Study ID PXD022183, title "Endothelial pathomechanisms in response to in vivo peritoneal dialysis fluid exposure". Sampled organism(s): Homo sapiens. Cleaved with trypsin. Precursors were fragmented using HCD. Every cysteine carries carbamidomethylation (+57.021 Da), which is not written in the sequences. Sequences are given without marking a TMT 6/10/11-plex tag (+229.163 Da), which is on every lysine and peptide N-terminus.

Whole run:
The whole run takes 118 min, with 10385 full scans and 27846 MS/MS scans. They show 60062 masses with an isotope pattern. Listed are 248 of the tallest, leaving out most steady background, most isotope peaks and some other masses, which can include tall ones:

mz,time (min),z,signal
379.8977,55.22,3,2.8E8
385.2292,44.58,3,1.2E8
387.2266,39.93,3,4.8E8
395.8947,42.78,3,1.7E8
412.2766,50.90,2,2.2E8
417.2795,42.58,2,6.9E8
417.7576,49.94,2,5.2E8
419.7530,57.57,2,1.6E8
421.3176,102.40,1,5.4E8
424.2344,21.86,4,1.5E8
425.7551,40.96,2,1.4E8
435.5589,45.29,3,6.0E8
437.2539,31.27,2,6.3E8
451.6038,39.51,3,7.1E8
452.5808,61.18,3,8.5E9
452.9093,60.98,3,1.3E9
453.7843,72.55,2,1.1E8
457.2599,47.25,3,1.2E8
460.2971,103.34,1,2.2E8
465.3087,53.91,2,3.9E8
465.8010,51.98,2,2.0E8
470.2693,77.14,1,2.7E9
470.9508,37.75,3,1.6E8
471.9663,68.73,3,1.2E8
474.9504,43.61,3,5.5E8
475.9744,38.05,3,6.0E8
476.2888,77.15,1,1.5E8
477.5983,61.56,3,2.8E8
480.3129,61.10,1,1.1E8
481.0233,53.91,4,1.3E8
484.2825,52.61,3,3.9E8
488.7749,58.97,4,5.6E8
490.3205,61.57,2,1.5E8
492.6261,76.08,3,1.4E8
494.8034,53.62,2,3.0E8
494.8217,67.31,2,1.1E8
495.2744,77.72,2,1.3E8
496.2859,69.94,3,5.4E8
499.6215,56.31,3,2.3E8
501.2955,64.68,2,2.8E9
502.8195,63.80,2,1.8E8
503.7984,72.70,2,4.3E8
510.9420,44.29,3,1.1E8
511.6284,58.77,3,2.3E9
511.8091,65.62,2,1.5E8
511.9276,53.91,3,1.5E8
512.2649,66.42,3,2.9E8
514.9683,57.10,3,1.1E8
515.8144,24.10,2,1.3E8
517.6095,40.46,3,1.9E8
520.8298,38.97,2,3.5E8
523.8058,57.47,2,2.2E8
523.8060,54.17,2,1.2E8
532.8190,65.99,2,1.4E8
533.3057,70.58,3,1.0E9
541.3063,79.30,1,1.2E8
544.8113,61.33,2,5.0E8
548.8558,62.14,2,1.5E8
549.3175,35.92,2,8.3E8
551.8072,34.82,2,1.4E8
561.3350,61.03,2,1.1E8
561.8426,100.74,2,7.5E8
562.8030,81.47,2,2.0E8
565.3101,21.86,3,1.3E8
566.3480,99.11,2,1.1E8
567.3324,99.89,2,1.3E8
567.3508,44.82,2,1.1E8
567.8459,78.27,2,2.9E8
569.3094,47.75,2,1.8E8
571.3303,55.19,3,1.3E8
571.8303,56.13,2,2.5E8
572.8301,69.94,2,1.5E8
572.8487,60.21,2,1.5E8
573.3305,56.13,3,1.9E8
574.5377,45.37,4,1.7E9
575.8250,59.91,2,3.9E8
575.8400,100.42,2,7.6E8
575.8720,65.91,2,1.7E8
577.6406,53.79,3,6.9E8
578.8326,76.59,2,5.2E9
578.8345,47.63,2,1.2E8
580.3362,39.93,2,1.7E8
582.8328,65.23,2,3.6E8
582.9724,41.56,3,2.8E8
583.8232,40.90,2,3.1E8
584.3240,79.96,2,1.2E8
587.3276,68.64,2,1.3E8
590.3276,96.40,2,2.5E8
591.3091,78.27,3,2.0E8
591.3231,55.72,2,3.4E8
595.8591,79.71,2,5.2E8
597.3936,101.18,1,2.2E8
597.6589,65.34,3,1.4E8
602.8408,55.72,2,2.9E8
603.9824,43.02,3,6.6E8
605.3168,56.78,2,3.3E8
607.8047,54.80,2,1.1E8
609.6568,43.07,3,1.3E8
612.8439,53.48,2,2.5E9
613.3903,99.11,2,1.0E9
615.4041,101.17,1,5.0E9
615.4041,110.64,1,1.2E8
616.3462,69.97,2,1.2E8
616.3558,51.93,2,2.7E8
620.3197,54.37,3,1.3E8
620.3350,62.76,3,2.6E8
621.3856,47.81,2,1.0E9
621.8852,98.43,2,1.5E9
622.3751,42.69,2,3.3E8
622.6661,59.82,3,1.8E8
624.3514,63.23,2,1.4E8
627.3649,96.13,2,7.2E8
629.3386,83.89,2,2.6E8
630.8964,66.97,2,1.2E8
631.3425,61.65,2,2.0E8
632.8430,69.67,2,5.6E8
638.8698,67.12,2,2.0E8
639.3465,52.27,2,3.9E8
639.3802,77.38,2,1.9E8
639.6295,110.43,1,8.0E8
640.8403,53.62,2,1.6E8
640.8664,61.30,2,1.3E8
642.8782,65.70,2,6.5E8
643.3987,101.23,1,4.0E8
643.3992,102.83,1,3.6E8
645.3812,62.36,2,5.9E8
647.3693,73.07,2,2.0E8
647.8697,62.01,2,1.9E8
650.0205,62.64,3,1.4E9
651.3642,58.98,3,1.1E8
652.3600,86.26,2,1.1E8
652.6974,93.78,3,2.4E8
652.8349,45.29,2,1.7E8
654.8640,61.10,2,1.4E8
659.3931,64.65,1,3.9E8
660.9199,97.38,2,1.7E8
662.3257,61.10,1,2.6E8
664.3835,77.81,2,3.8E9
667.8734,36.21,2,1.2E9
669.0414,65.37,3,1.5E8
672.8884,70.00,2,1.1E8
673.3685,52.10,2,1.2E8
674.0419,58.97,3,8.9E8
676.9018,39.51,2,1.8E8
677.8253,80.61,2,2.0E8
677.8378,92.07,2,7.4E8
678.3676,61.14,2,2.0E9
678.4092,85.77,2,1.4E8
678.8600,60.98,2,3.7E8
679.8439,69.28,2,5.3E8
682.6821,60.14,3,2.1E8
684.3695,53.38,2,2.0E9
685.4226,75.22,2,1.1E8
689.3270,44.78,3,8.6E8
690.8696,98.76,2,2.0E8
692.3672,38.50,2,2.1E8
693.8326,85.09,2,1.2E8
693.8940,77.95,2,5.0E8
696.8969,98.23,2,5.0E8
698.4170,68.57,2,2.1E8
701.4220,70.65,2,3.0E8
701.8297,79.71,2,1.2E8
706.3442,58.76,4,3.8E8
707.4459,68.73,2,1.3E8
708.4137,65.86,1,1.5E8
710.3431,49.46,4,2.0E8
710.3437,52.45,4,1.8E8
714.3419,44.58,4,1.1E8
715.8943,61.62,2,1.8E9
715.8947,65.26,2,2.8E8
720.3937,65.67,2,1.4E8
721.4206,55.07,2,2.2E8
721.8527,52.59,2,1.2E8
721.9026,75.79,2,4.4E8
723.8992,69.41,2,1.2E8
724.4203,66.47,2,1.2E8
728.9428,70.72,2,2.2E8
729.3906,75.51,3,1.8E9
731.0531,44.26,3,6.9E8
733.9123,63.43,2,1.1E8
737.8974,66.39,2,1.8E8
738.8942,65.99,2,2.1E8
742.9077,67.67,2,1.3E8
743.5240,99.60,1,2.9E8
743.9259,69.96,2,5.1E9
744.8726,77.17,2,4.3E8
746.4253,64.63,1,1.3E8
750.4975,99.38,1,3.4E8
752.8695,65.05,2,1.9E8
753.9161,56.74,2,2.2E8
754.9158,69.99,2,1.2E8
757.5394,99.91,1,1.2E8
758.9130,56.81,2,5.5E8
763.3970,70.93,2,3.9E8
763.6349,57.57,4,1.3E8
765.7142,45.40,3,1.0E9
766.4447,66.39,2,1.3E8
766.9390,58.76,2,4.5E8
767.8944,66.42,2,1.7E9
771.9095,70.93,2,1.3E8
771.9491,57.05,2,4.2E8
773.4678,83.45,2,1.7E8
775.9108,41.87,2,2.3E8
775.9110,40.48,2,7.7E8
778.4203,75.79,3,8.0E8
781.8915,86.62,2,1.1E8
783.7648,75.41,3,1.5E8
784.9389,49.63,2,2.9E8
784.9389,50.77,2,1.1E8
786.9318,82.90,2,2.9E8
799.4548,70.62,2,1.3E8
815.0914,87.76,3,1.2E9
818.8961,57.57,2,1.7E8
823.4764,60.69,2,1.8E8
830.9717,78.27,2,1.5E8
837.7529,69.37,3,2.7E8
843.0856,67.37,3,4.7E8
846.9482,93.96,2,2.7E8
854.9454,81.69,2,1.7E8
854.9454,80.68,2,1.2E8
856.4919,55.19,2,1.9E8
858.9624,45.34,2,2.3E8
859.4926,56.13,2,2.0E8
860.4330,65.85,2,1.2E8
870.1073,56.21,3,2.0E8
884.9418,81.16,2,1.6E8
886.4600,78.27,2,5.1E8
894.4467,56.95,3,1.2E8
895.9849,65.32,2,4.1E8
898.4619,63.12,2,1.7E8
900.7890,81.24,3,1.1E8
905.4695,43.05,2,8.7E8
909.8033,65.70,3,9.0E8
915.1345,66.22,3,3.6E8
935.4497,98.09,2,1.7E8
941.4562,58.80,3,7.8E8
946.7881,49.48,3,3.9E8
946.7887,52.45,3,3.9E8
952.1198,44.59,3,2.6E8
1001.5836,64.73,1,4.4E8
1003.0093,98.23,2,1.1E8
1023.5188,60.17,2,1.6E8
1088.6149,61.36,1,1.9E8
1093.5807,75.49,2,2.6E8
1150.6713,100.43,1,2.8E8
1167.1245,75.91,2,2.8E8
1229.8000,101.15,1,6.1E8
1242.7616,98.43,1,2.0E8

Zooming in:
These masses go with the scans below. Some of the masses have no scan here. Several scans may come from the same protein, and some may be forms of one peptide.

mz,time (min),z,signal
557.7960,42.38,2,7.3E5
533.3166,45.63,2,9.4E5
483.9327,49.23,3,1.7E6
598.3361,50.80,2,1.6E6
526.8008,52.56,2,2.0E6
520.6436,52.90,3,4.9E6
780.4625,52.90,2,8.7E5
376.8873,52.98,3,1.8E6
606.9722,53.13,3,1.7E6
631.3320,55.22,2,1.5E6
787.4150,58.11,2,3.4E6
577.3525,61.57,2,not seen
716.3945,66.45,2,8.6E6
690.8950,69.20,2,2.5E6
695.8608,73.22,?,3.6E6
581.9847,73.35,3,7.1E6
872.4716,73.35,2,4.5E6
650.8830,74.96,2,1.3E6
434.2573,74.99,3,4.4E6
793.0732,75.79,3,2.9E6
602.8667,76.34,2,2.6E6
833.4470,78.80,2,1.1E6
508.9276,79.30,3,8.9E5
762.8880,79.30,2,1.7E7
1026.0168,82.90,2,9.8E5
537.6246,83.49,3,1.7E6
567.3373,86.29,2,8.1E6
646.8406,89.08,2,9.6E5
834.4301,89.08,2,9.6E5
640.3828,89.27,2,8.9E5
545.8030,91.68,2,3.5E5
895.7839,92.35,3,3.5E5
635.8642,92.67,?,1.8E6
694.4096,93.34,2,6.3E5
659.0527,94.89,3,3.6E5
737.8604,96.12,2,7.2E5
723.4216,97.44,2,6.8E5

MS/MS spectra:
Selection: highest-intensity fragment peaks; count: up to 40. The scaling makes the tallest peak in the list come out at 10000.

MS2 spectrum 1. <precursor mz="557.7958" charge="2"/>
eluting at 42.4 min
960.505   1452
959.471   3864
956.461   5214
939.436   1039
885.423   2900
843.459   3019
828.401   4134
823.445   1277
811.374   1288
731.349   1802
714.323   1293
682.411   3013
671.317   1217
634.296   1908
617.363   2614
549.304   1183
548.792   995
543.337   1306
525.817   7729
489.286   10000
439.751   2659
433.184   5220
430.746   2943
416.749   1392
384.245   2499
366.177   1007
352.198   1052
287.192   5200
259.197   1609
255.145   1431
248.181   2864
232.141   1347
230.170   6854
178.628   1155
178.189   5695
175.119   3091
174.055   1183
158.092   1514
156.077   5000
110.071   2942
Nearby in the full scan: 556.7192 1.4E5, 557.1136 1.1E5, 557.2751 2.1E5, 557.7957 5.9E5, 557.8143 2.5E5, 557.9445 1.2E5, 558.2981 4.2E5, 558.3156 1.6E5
Peptide matches: {"GPPPSW[+31.9898]GR": "90%"}
Protein: Serine/arginine-rich splicing factor 3 (SRSF3, P84103)
Assignments: y1 at 175.119 | y2 at 232.141 | y5 at 634.296 | y6 at 731.349 | y6++ at 366.177 | y7 at 828.401 | b1 at 287.192 | b2 at 384.245 | y1-NH3 at 158.092 | y3-NH3 at 433.184 | y6-NH3 at 714.323 | y7-NH3 at 811.374 | a1 at 259.197 | parent-H2O++ at 548.792 | tag ion at 230.170

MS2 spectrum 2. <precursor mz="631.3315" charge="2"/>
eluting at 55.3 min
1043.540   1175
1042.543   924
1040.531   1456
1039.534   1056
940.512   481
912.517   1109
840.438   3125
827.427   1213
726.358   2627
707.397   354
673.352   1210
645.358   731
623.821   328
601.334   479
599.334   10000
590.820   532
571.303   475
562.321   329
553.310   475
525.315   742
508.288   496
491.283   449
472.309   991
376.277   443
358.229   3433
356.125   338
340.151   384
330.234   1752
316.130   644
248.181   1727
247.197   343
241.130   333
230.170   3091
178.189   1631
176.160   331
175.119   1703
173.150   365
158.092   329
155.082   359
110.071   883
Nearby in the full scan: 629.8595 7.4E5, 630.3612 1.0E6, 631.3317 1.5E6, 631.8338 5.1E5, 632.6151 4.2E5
Peptide matches: {"QPW[+31.9898]PGIM[+15.9949]R": "85%", "none of these": "15%"}
Protein: Acetyl-coenzyme A synthetase, cytoplasmic (ACSS2, Q9NR19)
Assignments: y1 at 175.119 | b1 at 358.229 | b3 at 673.352 | b5 at 827.427 | b6 at 940.512 | y1-NH3 at 158.092 | y5-CH4SO at 525.315 | y7-CH4SO at 840.438 | a1 at 330.234 | a3 at 645.358 | a6 at 912.517 | parent-CH4SO++ at 599.334 | tag ion at 230.170

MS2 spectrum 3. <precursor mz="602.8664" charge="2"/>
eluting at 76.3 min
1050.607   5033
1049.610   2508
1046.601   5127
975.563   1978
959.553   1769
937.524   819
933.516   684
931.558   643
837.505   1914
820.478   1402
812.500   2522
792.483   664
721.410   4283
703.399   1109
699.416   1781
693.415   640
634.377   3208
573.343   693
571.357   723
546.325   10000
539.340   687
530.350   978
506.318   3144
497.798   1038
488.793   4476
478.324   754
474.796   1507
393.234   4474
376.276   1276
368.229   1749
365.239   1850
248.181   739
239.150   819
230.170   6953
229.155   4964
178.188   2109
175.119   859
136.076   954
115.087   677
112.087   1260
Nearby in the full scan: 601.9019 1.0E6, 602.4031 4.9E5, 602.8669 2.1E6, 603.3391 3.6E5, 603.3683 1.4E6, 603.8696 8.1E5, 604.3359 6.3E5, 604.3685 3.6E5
Peptide matches: {"YLQSVRPL": "99%"}
Protein: Carnitine O-palmitoyltransferase 1, liver isoform (CPT1A, P50416)
Assignments: y2 at 229.155 | y5 at 571.357 | y6 at 699.416 | y7 at 812.500 | b1 at 393.234 | b2 at 506.318 | b3 at 634.377 | b4 at 721.410 | b5 at 820.478 | b6++ at 488.793 | y3-NH3 at 368.229 | b4-H2O at 703.399 | b6-NH3 at 959.553 | a1 at 365.239 | a2 at 478.324 | a4 at 693.415 | a5 at 792.483 | R-NH3 immonium at 112.087 | Y immonium at 136.076 | tag ion at 230.170

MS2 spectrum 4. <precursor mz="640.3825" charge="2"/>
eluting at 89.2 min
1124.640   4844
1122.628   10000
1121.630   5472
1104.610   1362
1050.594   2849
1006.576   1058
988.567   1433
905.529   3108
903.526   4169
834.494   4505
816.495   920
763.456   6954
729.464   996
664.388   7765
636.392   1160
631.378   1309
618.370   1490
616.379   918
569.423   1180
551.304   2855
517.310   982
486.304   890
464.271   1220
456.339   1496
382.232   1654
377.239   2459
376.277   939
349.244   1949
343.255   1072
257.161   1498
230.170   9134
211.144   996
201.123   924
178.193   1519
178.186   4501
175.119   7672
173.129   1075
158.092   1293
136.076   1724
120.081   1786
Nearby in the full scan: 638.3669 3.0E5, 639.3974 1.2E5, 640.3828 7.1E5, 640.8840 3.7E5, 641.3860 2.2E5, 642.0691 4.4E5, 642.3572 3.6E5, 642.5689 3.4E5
Peptide matches: {"FSSLVAATVR": "99%"}
Protein: Hexokinase-3 (HK3, P52790)
Assignments: y1 at 175.119 | y5 at 517.310 | y6 at 616.379 | y7 at 729.464 | y8 at 816.495 | y9 at 903.526 | b1 at 377.239 | b2 at 464.271 | b3 at 551.304 | b4 at 664.388 | b5 at 763.456 | b6 at 834.494 | b7 at 905.529 | b8 at 1006.576 | y1-NH3 at 158.092 | y2-NH3 at 257.161 | b8-H2O at 988.567 | a1 at 349.244 | a4 at 636.392 | parent-H2O++ at 631.378 | int. SL-CO at 173.129 | int. SL at 201.123 | F immonium at 120.081 | tag ion at 230.170

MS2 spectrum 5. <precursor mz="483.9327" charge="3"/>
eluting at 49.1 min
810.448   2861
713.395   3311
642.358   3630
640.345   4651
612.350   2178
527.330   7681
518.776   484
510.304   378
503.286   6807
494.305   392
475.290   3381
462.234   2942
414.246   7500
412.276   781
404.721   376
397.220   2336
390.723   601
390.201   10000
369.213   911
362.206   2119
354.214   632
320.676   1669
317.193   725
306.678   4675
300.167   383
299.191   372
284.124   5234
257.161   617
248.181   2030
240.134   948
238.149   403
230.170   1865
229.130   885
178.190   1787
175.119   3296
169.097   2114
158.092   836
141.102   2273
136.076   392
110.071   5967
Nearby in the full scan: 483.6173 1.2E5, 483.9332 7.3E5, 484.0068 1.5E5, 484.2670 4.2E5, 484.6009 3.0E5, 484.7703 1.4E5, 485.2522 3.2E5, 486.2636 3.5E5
Peptide matches: {"CIHPADIPAAR": "99%"}
Protein: Threonine synthase-like 1 (THNSL1, Q8IYQ7)
Assignments: y1 at 175.119 | y3 at 317.193 | y4 at 414.246 | y5 at 527.330 | y6 at 642.358 | y7 at 713.395 | y8 at 810.448 | b1 at 390.201 | b2 at 503.286 | b3 at 640.345 | b3++ at 320.676 | b5++ at 404.721 | b6++ at 462.234 | b7++ at 518.776 | y1-NH3 at 158.092 | y2-NH3 at 229.130 | y3-NH3 at 300.167 | y4-NH3 at 397.220 | y5-NH3 at 510.304 | a1 at 362.206 | a2 at 475.290 | a3 at 612.350 | int. PA-CO at 141.102 | int. PA at 169.097 | int. PAA at 240.134 | int. PAD at 284.124 | H immonium at 110.071 | tag ion at 230.170

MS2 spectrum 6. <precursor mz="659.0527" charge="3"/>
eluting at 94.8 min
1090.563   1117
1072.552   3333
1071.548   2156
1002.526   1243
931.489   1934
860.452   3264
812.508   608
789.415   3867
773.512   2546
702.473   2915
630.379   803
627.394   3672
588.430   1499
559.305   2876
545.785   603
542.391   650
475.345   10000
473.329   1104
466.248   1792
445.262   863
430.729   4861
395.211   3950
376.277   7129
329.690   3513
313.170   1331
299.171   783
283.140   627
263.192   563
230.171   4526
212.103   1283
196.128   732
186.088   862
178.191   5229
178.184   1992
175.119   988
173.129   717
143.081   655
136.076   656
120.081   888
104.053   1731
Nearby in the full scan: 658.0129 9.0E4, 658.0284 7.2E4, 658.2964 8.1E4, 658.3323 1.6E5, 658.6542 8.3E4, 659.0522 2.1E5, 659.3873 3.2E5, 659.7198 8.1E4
Peptide matches: {"SQNVMAAASIANIVK": "99%"}
Protein: T-complex protein 1 subunit alpha (TCP1, P17987)
Assignments: y1 at 376.277 | y2 at 475.345 | y3 at 588.430 | y4 at 702.473 | y5 at 773.512 | b2 at 445.262 | b3 at 559.305 | b5 at 789.415 | b6 at 860.452 | b7 at 931.489 | b8 at 1002.526 | b9-H2O at 1071.548 | int. AA at 143.081 | int. AN at 186.088 | int. IAN at 299.171 | M immonium at 104.053 | tag ion at 230.171

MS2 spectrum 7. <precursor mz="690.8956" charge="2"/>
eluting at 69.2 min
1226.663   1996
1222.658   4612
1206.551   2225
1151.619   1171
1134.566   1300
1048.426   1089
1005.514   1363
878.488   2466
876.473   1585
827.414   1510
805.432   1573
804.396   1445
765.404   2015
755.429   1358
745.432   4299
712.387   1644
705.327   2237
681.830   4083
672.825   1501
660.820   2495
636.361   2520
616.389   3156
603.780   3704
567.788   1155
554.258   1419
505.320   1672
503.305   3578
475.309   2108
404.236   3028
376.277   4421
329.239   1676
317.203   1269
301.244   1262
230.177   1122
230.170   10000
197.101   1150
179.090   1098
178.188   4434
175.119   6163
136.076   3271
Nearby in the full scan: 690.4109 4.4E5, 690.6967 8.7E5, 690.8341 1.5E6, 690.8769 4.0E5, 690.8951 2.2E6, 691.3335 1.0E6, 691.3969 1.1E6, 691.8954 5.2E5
Peptide matches: {"SSVLEMEK": "99%"}
Protein: Protein phosphatase 1 regulatory subunit 12B (PPP1R12B, O60237)
Assignments: y1 at 376.277 | y2 at 505.320 | y3 at 636.361 | y4 at 765.404 | y5 at 878.488 | b1 at 317.203 | b2 at 404.236 | b3 at 503.305 | b4 at 616.389 | b5 at 745.432 | b6 at 876.473 | b7 at 1005.514 | a3 at 475.309 | tag ion at 230.170

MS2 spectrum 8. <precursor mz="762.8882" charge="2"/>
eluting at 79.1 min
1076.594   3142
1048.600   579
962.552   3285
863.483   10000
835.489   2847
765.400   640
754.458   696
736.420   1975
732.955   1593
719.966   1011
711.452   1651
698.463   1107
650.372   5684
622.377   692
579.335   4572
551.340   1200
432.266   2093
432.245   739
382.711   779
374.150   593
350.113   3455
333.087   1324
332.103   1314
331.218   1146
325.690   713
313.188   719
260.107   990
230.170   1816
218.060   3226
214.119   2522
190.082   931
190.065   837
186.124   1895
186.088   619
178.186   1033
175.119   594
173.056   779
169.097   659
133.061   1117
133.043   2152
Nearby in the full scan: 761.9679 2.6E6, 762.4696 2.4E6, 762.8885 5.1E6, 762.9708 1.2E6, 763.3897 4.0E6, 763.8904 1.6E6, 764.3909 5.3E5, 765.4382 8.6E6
Peptide matches: {"TTFANVVNVCGN": "99%"}
Protein: Eosinophil cationic protein (RNASE3, P12724) (or a close relative)
Assignments: y1 at 133.061 | y2 at 190.082 | y3 at 350.113 | b1 at 331.218 | b2 at 432.266 | b3 at 579.335 | b4 at 650.372 | b6 at 863.483 | b7 at 962.552 | b8 at 1076.594 | y2-NH3 at 173.056 | y3-H2O at 332.103 | y3-NH3 at 333.087 | a3 at 551.340 | a4 at 622.377 | a6 at 835.489 | a8 at 1048.600 | int. AN at 186.088 | int. NV-CO at 186.124 | int. CG-CO at 190.065 | int. NV at 214.119 | int. CG at 218.060 | int. VC at 260.107 | int. NVV at 313.188 | int. NVC at 374.150 | C(cam) immonium at 133.043 | tag ion at 230.170

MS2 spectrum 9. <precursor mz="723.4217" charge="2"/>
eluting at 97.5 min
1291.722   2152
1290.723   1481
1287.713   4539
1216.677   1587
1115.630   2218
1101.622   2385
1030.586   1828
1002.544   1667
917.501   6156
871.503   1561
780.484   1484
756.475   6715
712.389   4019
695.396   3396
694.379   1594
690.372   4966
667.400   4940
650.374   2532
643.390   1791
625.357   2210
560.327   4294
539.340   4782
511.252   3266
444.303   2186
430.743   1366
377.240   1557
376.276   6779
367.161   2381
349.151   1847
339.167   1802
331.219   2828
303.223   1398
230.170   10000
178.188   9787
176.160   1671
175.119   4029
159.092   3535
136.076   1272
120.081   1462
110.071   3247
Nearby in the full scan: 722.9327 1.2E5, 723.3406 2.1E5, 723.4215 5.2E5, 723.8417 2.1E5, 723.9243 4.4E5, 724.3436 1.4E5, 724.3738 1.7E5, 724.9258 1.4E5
Peptide matches: {"TLMN[+0.9840]LGGLAVAR": "99%"}
Protein: Transgelin-2 (TAGLN2, P37802)
Assignments: y1 at 175.119 | y7 at 643.390 | y8 at 756.475 | y9 at 871.503 | y10 at 1002.544 | y11 at 1115.630 | b1 at 331.219 | b2 at 444.303 | b4 at 690.372 | b7 at 917.501 | b8 at 1030.586 | b9 at 1101.622 | a1 at 303.223 | tag ion at 230.170

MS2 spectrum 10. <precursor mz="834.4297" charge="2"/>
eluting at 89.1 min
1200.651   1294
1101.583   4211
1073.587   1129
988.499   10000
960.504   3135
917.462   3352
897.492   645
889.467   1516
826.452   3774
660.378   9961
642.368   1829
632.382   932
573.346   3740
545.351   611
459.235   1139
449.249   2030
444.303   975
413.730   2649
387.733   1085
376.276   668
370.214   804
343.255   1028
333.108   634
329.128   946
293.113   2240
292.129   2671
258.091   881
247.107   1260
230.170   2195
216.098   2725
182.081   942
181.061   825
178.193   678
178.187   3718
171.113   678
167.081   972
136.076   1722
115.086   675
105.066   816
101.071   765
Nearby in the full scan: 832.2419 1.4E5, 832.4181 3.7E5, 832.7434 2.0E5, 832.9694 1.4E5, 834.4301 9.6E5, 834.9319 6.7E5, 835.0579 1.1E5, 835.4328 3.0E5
Peptide matches: {"LTESPCALVASQY": "99%"}
Protein: Endoplasmin (HSP90B1, P14625)
Assignments: y1 at 182.081 | b1 at 343.255 | b2 at 444.303 | b3 at 573.346 | b4 at 660.378 | b6 at 917.462 | b7 at 988.499 | b8 at 1101.583 | b9 at 1200.651 | y2-H2O at 292.129 | y2-NH3 at 293.113 | b4-H2O at 642.368 | a3 at 545.351 | a4 at 632.382 | a6 at 889.467 | a7 at 960.504 | a8 at 1073.587 | int. VA at 171.113 | int. SQ at 216.098 | int. PC at 258.091 | int. PCA at 329.128 | Q immonium at 101.071 | Y immonium at 136.076 | tag ion at 230.170

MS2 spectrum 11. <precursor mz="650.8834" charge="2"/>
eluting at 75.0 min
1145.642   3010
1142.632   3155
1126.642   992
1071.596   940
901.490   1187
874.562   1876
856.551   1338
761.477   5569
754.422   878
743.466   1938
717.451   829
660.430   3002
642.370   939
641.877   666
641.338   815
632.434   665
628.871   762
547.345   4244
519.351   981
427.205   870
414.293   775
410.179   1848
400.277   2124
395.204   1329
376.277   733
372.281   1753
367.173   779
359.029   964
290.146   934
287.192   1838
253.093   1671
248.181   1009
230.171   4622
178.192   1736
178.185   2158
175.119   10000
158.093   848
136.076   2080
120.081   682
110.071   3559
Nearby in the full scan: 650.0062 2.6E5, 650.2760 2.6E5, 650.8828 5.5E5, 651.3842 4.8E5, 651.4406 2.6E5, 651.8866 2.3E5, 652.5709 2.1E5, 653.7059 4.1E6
Peptide matches: {"GLFITIHDR": "99%"}
Protein: NADP-dependent malic enzyme (ME1, P48163)
Assignments: y1 at 175.119 | y2 at 290.146 | y3 at 427.205 | y5 at 641.338 | y6 at 754.422 | y7 at 901.490 | b1 at 287.192 | b2 at 400.277 | b3 at 547.345 | b4 at 660.430 | b5 at 761.477 | b6 at 874.562 | b8 at 1126.642 | y1-NH3 at 158.093 | y3-NH3 at 410.179 | b5-H2O at 743.466 | b6-H2O at 856.551 | a2 at 372.281 | a3 at 519.351 | a4 at 632.434 | parent-H2O++ at 641.877 | parent-NH3++ at 642.370 | int. HD at 253.093 | H immonium at 110.071 | F immonium at 120.081 | tag ion at 230.171

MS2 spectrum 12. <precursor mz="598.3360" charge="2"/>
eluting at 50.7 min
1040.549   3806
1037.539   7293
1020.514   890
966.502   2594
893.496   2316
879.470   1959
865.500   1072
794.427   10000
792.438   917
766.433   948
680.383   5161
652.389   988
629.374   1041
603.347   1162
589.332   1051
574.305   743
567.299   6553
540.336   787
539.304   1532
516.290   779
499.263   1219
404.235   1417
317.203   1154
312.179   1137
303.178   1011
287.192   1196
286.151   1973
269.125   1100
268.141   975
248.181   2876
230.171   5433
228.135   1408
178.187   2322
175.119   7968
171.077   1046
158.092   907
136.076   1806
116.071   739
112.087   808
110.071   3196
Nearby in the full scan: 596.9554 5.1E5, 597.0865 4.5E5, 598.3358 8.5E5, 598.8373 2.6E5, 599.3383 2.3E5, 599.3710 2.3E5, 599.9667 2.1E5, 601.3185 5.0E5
Peptide matches: {"SSYLNVQR": "99%"}
Protein: Alpha-1-acid glycoprotein 2 (ORM2, P19652)
Assignments: y1 at 175.119 | y2 at 303.178 | y4 at 516.290 | y5 at 629.374 | y6 at 792.438 | y7 at 879.470 | b1 at 317.203 | b2 at 404.235 | b3 at 567.299 | b4 at 680.383 | b5 at 794.427 | b6 at 893.496 | y1-NH3 at 158.092 | y2-NH3 at 286.151 | y4-NH3 at 499.263 | a3 at 539.304 | a4 at 652.389 | a5 at 766.433 | a6 at 865.500 | parent-H2O++ at 589.332 | int. LN at 228.135 | R-NH3 immonium at 112.087 | Y immonium at 136.076 | tag ion at 230.171

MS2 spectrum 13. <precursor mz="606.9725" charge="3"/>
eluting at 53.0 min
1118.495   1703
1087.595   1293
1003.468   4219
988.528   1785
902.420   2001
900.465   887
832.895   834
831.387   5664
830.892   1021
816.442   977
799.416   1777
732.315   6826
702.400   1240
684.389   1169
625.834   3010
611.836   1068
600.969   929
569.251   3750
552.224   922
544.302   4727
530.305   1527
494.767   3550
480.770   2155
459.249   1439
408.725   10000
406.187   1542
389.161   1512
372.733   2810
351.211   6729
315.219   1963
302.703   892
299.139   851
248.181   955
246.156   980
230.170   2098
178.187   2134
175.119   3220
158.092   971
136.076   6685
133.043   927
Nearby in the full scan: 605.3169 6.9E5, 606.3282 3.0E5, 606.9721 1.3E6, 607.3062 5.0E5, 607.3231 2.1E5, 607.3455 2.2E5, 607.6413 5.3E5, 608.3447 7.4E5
Peptide matches: {"LRSDDTAVYYCAR": "99%"}
Protein: Immunoglobulin heavy variable 1-18 (IGHV1-18, A0A0C4DH31) (or a close relative)
Assignments: y1 at 175.119 | y2 at 246.156 | y3 at 406.187 | y4 at 569.251 | y5 at 732.315 | y6 at 831.387 | y7 at 902.420 | y8 at 1003.468 | y9 at 1118.495 | b4++ at 351.211 | b5 at 816.442 | b5++ at 408.725 | b6++ at 459.249 | b7 at 988.528 | b7++ at 494.767 | b8 at 1087.595 | b8++ at 544.302 | b9++ at 625.834 | y1-NH3 at 158.092 | y3-NH3 at 389.161 | y4-NH3 at 552.224 | b4-NH3 at 684.389 | b5-NH3 at 799.416 | b6-NH3 at 900.465 | parent-H2O+++ at 600.969 | C(cam) immonium at 133.043 | Y immonium at 136.076 | tag ion at 230.170

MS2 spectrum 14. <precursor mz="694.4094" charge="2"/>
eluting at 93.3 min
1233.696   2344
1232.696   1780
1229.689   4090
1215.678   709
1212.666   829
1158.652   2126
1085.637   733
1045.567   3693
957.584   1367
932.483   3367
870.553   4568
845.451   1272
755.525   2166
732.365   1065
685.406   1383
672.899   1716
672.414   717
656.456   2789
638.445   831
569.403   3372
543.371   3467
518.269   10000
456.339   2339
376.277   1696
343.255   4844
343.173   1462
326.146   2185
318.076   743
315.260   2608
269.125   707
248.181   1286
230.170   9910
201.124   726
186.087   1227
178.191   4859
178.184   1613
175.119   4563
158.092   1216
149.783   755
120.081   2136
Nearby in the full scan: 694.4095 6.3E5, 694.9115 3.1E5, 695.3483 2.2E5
Peptide matches: {"LLSLVDSAGQR": "99%"}
Protein: E3 ubiquitin-protein ligase RNF213 (RNF213, Q63HN8)
Assignments: y1 at 175.119 | y5 at 518.269 | y7 at 732.365 | y8 at 845.451 | y9 at 932.483 | y10 at 1045.567 | b1 at 343.255 | b2 at 456.339 | b3 at 543.371 | b4 at 656.456 | b5 at 755.525 | b6 at 870.553 | b7 at 957.584 | b9 at 1085.637 | y1-NH3 at 158.092 | y3-NH3 at 343.173 | b4-H2O at 638.445 | a1 at 315.260 | parent-H2O++ at 685.406 | int. GQ at 186.087 | int. LS at 201.124 | tag ion at 230.170

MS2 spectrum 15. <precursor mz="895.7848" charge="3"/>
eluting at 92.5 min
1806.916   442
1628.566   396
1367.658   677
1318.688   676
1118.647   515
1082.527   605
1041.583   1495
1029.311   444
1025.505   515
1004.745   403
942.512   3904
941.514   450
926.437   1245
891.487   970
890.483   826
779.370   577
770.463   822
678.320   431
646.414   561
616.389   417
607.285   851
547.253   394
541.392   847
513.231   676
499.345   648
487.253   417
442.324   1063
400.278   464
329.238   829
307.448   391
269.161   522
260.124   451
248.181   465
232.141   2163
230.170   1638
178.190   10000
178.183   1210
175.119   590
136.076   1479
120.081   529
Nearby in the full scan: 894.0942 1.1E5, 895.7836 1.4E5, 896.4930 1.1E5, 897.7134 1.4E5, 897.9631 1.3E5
Peptide matches: {"VLVNDGDVYNPSTGVFTAPYDGR": "99%"}
Protein: EMILIN-2 (EMILIN2, Q9BXX0)
Assignments: y1 at 175.119 | y2 at 232.141 | y5 at 607.285 | y6 at 678.320 | y7 at 779.370 | y8 at 926.437 | y9 at 1025.505 | y10 at 1082.527 | y13 at 1367.658 | b1 at 329.238 | b2 at 442.324 | b3 at 541.392 | b5 at 770.463 | b7 at 942.512 | b8 at 1041.583 | b10 at 1318.688 | F immonium at 120.081 | Y immonium at 136.076 | tag ion at 230.170

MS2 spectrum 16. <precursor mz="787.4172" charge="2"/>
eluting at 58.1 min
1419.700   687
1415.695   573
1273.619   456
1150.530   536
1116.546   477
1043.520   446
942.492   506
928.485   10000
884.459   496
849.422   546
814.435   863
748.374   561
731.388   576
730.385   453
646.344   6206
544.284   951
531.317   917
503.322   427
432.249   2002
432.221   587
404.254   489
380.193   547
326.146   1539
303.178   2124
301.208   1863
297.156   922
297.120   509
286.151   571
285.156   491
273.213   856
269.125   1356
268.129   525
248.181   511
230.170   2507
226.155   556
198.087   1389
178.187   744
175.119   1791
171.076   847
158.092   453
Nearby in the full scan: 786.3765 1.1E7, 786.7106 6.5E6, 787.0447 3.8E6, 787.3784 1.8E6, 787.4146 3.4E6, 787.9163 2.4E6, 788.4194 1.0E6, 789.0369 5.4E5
Peptide matches: {"AMVDPAQTVEQR": "99%"}
Protein: Carnitine O-palmitoyltransferase 1, liver isoform (CPT1A, P50416)
Assignments: y1 at 175.119 | y2 at 303.178 | y3 at 432.221 | y8 at 928.485 | y11 at 1273.619 | b1 at 301.208 | b2 at 432.249 | b3 at 531.317 | b4 at 646.344 | b6 at 814.435 | b7 at 942.492 | y1-NH3 at 158.092 | y2-NH3 at 286.151 | a1 at 273.213 | a2 at 404.254 | a3 at 503.322 | int. PAQ at 297.156 | tag ion at 230.170

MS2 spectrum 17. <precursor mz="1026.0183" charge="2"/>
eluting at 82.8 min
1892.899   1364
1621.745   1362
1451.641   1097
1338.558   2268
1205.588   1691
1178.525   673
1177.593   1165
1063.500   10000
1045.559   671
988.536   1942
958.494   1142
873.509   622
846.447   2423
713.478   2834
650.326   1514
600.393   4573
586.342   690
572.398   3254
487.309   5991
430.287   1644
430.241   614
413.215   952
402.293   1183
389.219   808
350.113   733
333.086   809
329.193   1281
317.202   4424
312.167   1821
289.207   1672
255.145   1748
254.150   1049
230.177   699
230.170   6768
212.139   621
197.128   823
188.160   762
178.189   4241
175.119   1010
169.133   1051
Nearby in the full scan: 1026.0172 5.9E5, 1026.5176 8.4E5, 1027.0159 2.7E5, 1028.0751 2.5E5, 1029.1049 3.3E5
Peptide matches: {"SLGLICDGCPVGYTGPR": "99%"}
Protein: Laminin subunit alpha-2 (LAMA2, P24043)
Assignments: y1 at 175.119 | y3 at 329.193 | y4 at 430.241 | y6 at 650.326 | y8 at 846.447 | y10 at 1063.500 | y11 at 1178.525 | y12 at 1338.558 | y13 at 1451.641 | y15 at 1621.745 | b1 at 317.202 | b2 at 430.287 | b3 at 487.309 | b4 at 600.393 | b5 at 713.478 | b6 at 873.509 | b7 at 988.536 | b8 at 1045.559 | b9 at 1205.588 | y2-NH3 at 255.145 | y3-NH3 at 312.167 | y4-NH3 at 413.215 | a1 at 289.207 | a2 at 402.293 | a4 at 572.398 | a9 at 1177.593 | int. PV-CO at 169.133 | int. PV at 197.128 | int. PVG at 254.150 | int. CDG at 333.086 | tag ion at 230.170

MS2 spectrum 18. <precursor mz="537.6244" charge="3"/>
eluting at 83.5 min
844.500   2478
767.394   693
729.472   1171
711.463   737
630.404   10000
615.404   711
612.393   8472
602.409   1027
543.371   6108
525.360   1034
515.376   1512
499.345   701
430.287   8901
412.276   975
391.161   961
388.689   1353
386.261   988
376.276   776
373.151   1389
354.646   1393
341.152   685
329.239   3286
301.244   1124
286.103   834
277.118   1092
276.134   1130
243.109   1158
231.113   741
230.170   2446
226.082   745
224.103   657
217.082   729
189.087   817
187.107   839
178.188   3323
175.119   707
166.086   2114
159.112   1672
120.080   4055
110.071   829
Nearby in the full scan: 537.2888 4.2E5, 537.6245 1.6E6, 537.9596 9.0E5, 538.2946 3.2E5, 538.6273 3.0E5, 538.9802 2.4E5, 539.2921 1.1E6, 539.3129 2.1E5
Peptide matches: no reliable match

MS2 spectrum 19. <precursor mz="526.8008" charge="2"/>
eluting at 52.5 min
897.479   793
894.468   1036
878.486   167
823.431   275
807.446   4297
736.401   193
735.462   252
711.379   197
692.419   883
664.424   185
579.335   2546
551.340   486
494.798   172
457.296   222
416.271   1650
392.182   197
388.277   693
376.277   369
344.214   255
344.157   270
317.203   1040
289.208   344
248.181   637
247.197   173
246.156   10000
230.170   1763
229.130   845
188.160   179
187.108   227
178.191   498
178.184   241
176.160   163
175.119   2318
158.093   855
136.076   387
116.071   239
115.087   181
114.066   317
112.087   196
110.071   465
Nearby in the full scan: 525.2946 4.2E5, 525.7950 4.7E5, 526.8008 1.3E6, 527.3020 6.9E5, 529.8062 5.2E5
Peptide matches: {"SVYIDAR": "99%"}
Protein: Zinc finger CCCH domain-containing protein 15 (ZC3H15, Q8WU90)
Assignments: y1 at 175.119 | y2 at 246.156 | y6 at 736.401 | b1 at 317.203 | b2 at 416.271 | b3 at 579.335 | b4 at 692.419 | b5 at 807.446 | b6 at 878.486 | y1-NH3 at 158.093 | y2-NH3 at 229.130 | y3-NH3 at 344.157 | a1 at 289.208 | a2 at 388.277 | a3 at 551.340 | a4 at 664.424 | int. YID at 392.182 | R-NH3 immonium at 112.087 | Y immonium at 136.076 | tag ion at 230.170

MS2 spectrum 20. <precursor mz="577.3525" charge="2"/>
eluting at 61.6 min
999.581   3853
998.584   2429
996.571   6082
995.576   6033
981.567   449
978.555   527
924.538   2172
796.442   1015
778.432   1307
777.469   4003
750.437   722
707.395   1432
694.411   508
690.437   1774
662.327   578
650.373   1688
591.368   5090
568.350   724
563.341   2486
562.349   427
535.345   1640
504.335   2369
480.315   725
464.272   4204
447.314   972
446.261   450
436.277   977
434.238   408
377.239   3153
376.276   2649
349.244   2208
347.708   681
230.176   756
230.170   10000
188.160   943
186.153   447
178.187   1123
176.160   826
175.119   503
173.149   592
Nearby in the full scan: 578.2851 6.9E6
Peptide matches: {"FSVSGAK": "99%"}
Protein: Neuroblast differentiation-associated protein AHNAK (AHNAK, Q09666)
Assignments: y1 at 376.276 | y2 at 447.314 | y3 at 504.335 | y4 at 591.368 | y5 at 690.437 | y6 at 777.469 | b1 at 377.239 | b2 at 464.272 | b3 at 563.341 | b4 at 650.373 | b5 at 707.395 | b6 at 778.432 | b2-H2O at 446.261 | a1 at 349.244 | a2 at 436.277 | a3 at 535.345 | a6 at 750.437 | parent-H2O++ at 568.350 | tag ion at 230.170

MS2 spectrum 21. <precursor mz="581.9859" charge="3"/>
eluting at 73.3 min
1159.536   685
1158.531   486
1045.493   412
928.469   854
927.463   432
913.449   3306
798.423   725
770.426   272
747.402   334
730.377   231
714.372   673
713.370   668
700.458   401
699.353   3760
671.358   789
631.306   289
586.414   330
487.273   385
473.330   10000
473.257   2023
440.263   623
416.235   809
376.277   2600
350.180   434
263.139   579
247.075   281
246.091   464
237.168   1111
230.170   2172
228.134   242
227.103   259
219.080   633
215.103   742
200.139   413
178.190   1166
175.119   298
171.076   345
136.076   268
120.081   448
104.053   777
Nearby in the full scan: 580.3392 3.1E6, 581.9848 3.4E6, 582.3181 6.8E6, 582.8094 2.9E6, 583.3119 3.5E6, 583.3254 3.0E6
Peptide matches: {"GEGPEVDMNLPK": "99%"}
Protein: Neuroblast differentiation-associated protein AHNAK (AHNAK, Q09666)
Assignments: y1 at 376.277 | y2 at 473.330 | y2++ at 237.168 | y3 at 586.414 | y4 at 700.458 | b2 at 416.235 | b3 at 473.257 | b5 at 699.353 | b6 at 798.423 | b7 at 913.449 | b9 at 1158.531 | a5 at 671.358 | a6 at 770.426 | int. NL-CO at 200.139 | int. VD at 215.103 | int. DM-CO at 219.080 | int. PE at 227.103 | int. NL at 228.134 | int. MN at 246.091 | int. DM at 247.075 | M immonium at 104.053 | tag ion at 230.170 | b9 13C at 1159.536

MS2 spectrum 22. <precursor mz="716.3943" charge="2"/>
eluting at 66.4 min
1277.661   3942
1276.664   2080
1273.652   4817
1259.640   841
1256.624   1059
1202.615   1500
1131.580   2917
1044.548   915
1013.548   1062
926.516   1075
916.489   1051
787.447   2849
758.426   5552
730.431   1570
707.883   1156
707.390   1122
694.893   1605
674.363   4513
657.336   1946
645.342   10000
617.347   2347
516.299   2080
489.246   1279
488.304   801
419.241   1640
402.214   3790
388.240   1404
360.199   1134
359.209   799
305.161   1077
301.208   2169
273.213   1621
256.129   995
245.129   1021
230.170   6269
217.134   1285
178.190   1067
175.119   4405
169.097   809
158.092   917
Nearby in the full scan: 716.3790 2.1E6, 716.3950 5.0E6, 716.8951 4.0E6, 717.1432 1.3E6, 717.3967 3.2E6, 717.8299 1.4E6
Peptide matches: {"ASQEIPASPFR": "99%"}
Protein: Filamin-B (FLNB, O75369)
Assignments: y1 at 175.119 | y3 at 419.241 | y6 at 674.363 | y7 at 787.447 | y8 at 916.489 | y9 at 1044.548 | y10 at 1131.580 | b1 at 301.208 | b2 at 388.240 | b3 at 516.299 | b4 at 645.342 | b5 at 758.426 | b7 at 926.516 | b8 at 1013.548 | y1-NH3 at 158.092 | y2-NH3 at 305.161 | y3-NH3 at 402.214 | y4-NH3 at 489.246 | y6-NH3 at 657.336 | a1 at 273.213 | a3 at 488.304 | a4 at 617.347 | a5 at 730.431 | parent-H2O++ at 707.390 | parent-NH3++ at 707.883 | int. PA at 169.097 | int. PF-CO at 217.134 | int. PF at 245.129 | int. PAS at 256.129 | tag ion at 230.170

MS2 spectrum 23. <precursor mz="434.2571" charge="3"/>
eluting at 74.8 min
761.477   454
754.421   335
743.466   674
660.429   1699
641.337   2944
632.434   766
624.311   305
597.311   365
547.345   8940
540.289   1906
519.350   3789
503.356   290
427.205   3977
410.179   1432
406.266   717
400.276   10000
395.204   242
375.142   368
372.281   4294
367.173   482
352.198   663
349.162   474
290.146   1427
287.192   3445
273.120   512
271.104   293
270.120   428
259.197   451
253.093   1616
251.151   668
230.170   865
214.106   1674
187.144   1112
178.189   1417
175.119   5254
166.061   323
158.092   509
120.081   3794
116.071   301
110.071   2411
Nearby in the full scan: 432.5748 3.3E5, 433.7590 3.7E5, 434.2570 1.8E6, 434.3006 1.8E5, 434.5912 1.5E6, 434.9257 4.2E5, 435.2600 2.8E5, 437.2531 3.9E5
The same neutral mass as scan 11, in a different charge state and at about the same time. Recurring here: that scan's b3, b4, b5, y1, y2, y3, y5 and y6.
Peptide matches: {"GLFITIHDR": "99%"}
Protein: NADP-dependent malic enzyme (ME1, P48163)
Assignments: y1 at 175.119 | y2 at 290.146 | y3 at 427.205 | y3++ at 214.106 | y4 at 540.289 | y5 at 641.337 | y6 at 754.421 | b1 at 287.192 | b2 at 400.276 | b3 at 547.345 | b4 at 660.429 | b5 at 761.477 | y1-NH3 at 158.092 | y2-NH3 at 273.120 | y3-NH3 at 410.179 | y5-NH3 at 624.311 | b5-H2O at 743.466 | a1 at 259.197 | a2 at 372.281 | a3 at 519.350 | a4 at 632.434 | int. IH at 251.151 | int. HD at 253.093 | int. TIH at 352.198 | H immonium at 110.071 | F immonium at 120.081 | tag ion at 230.170

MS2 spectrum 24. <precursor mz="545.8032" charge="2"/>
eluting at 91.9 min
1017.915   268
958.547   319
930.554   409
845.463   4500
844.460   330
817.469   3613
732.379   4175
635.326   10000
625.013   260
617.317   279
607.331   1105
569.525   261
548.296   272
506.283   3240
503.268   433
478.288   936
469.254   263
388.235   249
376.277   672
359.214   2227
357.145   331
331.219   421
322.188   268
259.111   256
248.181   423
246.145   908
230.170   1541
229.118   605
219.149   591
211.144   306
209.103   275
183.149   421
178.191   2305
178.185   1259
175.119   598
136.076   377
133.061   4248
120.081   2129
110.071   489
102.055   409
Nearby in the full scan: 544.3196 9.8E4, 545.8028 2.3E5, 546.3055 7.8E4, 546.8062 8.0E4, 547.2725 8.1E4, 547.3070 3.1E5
Peptide matches: {"EFEPLLN": "98%"}
Protein: Endoplasmin (HSP90B1, P14625)
Assignments: y1 at 133.061 | y2 at 246.145 | b1 at 359.214 | b2 at 506.283 | b3 at 635.326 | b4 at 732.379 | b5 at 845.463 | b6 at 958.547 | y2-NH3 at 229.118 | b3-H2O at 617.317 | a1 at 331.219 | a2 at 478.288 | a3 at 607.331 | a5 at 817.469 | a6 at 930.554 | int. PL-CO at 183.149 | int. PL at 211.144 | E immonium at 102.055 | F immonium at 120.081 | tag ion at 230.170

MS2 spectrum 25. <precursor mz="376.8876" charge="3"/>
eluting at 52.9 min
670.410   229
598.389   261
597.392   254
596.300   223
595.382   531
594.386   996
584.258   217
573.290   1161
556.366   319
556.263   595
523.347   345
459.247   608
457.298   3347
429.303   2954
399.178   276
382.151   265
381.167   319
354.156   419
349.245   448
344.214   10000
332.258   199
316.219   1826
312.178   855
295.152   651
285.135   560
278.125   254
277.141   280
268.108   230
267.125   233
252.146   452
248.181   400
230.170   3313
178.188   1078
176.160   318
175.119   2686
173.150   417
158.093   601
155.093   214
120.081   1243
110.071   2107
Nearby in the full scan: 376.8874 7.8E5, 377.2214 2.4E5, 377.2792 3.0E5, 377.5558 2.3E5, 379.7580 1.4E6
Peptide matches: {"NLVNFHR": "99%"}
Protein: Phospholipase A2, membrane associated (PLA2G2A, P14555)
Assignments: y1 at 175.119 | y2 at 312.178 | y3 at 459.247 | y4 at 573.290 | b1 at 344.214 | b2 at 457.298 | b3 at 556.366 | b4 at 670.410 | y1-NH3 at 158.093 | y2-NH3 at 295.152 | y4-NH3 at 556.263 | a1 at 316.219 | a2 at 429.303 | int. FH at 285.135 | int. NFH at 399.178 | H immonium at 110.071 | F immonium at 120.081 | tag ion at 230.170

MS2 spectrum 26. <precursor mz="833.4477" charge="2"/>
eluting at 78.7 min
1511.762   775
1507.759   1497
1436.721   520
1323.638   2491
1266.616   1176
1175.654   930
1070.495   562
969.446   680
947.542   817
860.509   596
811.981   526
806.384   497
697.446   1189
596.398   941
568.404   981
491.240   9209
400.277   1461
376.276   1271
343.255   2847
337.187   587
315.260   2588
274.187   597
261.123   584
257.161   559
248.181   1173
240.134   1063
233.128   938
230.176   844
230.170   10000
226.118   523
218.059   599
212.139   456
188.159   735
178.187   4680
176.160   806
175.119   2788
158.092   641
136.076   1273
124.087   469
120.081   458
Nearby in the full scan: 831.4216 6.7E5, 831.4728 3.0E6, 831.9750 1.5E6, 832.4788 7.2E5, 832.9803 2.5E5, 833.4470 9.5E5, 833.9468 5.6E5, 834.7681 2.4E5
Peptide matches: {"IGPVTYSIDGCVR": "99%"}
Protein: Laminin subunit alpha-2 (LAMA2, P24043)
Assignments: y1 at 175.119 | y2 at 274.187 | y4 at 491.240 | y7 at 806.384 | y8 at 969.446 | y9 at 1070.495 | y11 at 1266.616 | y12 at 1323.638 | b1 at 343.255 | b2 at 400.277 | b4 at 596.398 | b5 at 697.446 | b6 at 860.509 | b7 at 947.542 | b9 at 1175.654 | y1-NH3 at 158.092 | y2-NH3 at 257.161 | a1 at 315.260 | a4 at 568.404 | int. GC at 218.059 | Y immonium at 136.076 | tag ion at 230.170

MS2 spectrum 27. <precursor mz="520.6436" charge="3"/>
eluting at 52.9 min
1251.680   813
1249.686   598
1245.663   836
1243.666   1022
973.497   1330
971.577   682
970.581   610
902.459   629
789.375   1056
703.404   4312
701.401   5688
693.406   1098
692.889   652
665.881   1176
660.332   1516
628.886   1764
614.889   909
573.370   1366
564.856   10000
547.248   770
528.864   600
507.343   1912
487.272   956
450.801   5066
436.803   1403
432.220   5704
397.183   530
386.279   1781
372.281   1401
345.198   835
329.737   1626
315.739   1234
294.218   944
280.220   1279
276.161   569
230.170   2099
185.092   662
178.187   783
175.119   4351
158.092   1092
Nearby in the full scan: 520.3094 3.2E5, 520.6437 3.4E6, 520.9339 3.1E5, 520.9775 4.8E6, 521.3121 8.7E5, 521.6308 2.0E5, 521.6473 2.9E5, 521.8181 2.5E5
Peptide matches: {"KALELDQER": "99%"}
Protein: Radixin (RDX, P35241)
Assignments: y1 at 175.119 | y3 at 432.220 | y4 at 547.248 | y5 at 660.332 | y6 at 789.375 | y7 at 902.459 | y8 at 973.497 | b1++ at 294.218 | b2++ at 329.737 | b3++ at 386.279 | b4++ at 450.801 | b5++ at 507.343 | b6++ at 564.856 | b7++ at 628.886 | b8++ at 693.406 | y1-NH3 at 158.092 | tag ion at 230.170

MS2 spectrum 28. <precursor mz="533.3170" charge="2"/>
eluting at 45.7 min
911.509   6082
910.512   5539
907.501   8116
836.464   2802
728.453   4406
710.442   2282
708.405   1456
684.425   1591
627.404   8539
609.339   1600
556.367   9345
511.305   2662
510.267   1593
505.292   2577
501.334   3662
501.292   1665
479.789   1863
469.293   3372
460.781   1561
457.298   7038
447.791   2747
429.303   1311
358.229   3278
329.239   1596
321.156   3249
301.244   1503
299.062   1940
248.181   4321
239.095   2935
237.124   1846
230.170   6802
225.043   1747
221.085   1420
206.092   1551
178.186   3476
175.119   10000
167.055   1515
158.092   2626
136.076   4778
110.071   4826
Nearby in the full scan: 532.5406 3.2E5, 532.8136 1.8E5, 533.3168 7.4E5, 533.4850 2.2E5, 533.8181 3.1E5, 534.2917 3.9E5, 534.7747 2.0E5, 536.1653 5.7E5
Peptide matches: {"GAVVATYR": "99%"}
Protein: Deaminated glutathione amidase (NIT1, Q86X76)
Assignments: y1 at 175.119 | y4 at 510.267 | y5 at 609.339 | y6 at 708.405 | b2 at 358.229 | b3 at 457.298 | b4 at 556.367 | b5 at 627.404 | b6 at 728.453 | y1-NH3 at 158.092 | y2-NH3 at 321.156 | b6-H2O at 710.442 | a3 at 429.303 | Y immonium at 136.076 | tag ion at 230.170

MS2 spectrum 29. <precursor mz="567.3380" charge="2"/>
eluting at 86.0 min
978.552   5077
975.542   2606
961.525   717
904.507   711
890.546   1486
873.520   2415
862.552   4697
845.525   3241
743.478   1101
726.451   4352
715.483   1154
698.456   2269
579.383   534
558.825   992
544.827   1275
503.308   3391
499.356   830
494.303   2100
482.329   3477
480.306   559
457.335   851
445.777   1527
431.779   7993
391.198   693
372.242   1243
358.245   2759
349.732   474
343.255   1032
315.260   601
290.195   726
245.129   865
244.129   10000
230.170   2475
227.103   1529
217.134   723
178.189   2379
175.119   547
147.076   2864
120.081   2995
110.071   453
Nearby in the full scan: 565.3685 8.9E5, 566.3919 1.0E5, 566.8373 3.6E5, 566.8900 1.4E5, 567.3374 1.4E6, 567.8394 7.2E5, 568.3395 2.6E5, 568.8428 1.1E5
Peptide matches: {"IRPFFPQ": "98%"}
Protein: Fibrinogen beta chain (FGB, P02675)
Assignments: y1 at 147.076 | y2 at 244.129 | y3 at 391.198 | b1 at 343.255 | b2 at 499.356 | b4 at 743.478 | b4++ at 372.242 | b5 at 890.546 | b5++ at 445.777 | b6++ at 494.303 | y2-NH3 at 227.103 | b2-NH3 at 482.329 | b3-NH3 at 579.383 | b4-NH3 at 726.451 | b5-NH3 at 873.520 | a1 at 315.260 | a4 at 715.483 | a5 at 862.552 | parent-NH3++ at 558.825 | int. PF-CO at 217.134 | int. PF at 245.129 | F immonium at 120.081 | tag ion at 230.170

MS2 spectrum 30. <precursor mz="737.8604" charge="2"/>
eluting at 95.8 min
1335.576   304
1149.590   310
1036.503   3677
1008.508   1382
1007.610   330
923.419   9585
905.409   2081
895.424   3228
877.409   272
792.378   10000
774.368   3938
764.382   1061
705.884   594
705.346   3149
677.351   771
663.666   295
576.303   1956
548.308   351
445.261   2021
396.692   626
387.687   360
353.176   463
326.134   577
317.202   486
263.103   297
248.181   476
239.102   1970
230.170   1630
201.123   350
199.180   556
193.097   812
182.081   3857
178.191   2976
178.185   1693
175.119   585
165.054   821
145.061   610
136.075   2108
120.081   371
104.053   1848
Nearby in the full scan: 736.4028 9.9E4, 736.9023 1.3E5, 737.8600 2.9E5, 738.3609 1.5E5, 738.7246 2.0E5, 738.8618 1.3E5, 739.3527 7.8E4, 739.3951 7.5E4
Peptide matches: {"SQMESMLISGY": "99%"}
Protein: T-complex protein 1 subunit alpha (TCP1, P17987)
Assignments: y1 at 182.081 | y2 at 239.102 | y3 at 326.134 | b1 at 317.202 | b2 at 445.261 | b3 at 576.303 | b4 at 705.346 | b5 at 792.378 | b6 at 923.419 | b7 at 1036.503 | b8 at 1149.590 | b5-H2O at 774.368 | b6-H2O at 905.409 | a3 at 548.308 | a4 at 677.351 | a5 at 764.382 | a6 at 895.424 | a7 at 1008.508 | int. SG at 145.061 | int. IS at 201.123 | M immonium at 104.053 | Y immonium at 136.075 | tag ion at 230.170

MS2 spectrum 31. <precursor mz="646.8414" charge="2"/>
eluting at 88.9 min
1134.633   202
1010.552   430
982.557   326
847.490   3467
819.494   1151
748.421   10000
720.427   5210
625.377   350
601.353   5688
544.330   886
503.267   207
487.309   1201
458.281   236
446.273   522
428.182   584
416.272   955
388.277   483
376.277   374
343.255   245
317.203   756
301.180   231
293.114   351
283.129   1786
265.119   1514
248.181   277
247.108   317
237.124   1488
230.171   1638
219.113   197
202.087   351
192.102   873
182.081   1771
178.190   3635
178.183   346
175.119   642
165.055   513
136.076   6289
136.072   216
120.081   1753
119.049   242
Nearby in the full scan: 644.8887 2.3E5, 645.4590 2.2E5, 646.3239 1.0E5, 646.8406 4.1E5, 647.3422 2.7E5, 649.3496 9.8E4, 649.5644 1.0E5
Peptide matches: {"SVAGGFVYTY": "99%"}
Protein: Splicing factor 3B subunit 3 (SF3B3, Q15393)
Assignments: y1 at 182.081 | y2 at 283.129 | b1 at 317.203 | b2 at 416.272 | b3 at 487.309 | b4 at 544.330 | b5 at 601.353 | b6 at 748.421 | b7 at 847.490 | b8 at 1010.552 | y2-H2O at 265.119 | y3-H2O at 428.182 | a2 at 388.277 | a6 at 720.427 | a7 at 819.494 | a8 at 982.557 | F immonium at 120.081 | Y immonium at 136.076 | tag ion at 230.171

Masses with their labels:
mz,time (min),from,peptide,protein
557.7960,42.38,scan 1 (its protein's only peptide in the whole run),GPPPSW[+31.9898]GR,SRSF3 (rests on one peptide)
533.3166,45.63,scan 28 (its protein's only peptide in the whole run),GAVVATYR,NIT1 (rests on one peptide)
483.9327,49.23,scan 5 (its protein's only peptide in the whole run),CIHPADIPAAR,THNSL1 (rests on one peptide)
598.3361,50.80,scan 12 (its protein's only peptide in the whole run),SSYLNVQR,ORM2 (rests on one peptide)
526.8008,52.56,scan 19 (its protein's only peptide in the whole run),SVYIDAR,ZC3H15 (rests on one peptide)
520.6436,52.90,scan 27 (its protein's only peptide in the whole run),KALELDQER,RDX (rests on one peptide)
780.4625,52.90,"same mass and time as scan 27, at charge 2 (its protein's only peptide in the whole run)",KALELDQER,RDX (rests on one peptide)
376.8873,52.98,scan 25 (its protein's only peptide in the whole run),NLVNFHR,PLA2G2A (rests on one peptide)
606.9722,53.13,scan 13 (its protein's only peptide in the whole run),LRSDDTAVYYCAR,IGHV1-18 (or a close relative) (rests on one peptide)
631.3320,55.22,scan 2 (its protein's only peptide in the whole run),QPW[+31.9898]PGIM[+15.9949]R,ACSS2 (rests on one peptide)
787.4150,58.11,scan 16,AMVDPAQTVEQR,CPT1A
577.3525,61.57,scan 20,FSVSGAK,AHNAK
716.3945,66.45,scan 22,ASQEIPASPFR,FLNB
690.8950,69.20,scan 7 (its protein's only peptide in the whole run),SSVLEMEK,PPP1R12B (rests on one peptide)
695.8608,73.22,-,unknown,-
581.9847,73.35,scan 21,GEGPEVDMNLPK,AHNAK
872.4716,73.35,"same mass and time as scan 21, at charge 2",GEGPEVDMNLPK,AHNAK
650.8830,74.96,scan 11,GLFITIHDR,ME1
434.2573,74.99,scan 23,GLFITIHDR,ME1
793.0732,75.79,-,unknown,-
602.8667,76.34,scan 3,YLQSVRPL,CPT1A
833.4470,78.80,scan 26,IGPVTYSIDGCVR,LAMA2
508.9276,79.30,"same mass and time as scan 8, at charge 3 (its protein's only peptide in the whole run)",TTFANVVNVCGN,RNASE3 (or a close relative) (rests on one peptide)
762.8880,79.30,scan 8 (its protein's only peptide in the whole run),TTFANVVNVCGN,RNASE3 (or a close relative) (rests on one peptide)
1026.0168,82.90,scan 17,SLGLICDGCPVGYTGPR,LAMA2
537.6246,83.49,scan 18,unknown,-
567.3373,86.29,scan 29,IRPFFPQ,FGB
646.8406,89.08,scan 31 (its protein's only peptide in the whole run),SVAGGFVYTY,SF3B3 (rests on one peptide)
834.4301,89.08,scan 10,LTESPCALVASQY,HSP90B1
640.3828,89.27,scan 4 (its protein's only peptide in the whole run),FSSLVAATVR,HK3 (rests on one peptide)
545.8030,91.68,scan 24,EFEPLLN,HSP90B1
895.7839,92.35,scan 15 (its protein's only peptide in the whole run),VLVNDGDVYNPSTGVFTAPYDGR,EMILIN2 (rests on one peptide)
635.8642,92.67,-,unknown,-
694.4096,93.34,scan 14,LLSLVDSAGQR,RNF213
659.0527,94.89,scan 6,SQNVMAAASIANIVK,TCP1
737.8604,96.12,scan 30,SQMESMLISGY,TCP1
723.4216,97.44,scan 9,TLMN[+0.9840]LGGLAVAR,TAGLN2

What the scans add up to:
- Scans 3 and 16: 2 peptides of Carnitine O-palmitoyltransferase 1, liver isoform (CPT1A, P50416). These scans cover residues 186-193 and 618-629 of its 773 residues.
- Scans 6 and 30: 2 peptides of T-complex protein 1 subunit alpha (TCP1, P17987). These scans cover residues 19-33 and 204-214 of its 556 residues.
- Scans 10 and 24: 2 peptides of Endoplasmin (HSP90B1, P14625). These scans cover residues 614-620 and 640-652 of its 803 residues.
- Scans 17 and 26: 2 peptides of Laminin subunit alpha-2 (LAMA2, P24043). These scans cover residues 827-843 and 2899-2911 of its 3122 residues.
- Scans 20 and 21: 2 peptides of Neuroblast differentiation-associated protein AHNAK (AHNAK, Q09666). These scans cover residues 439-445 and 1525-1536 of its 5890 residues.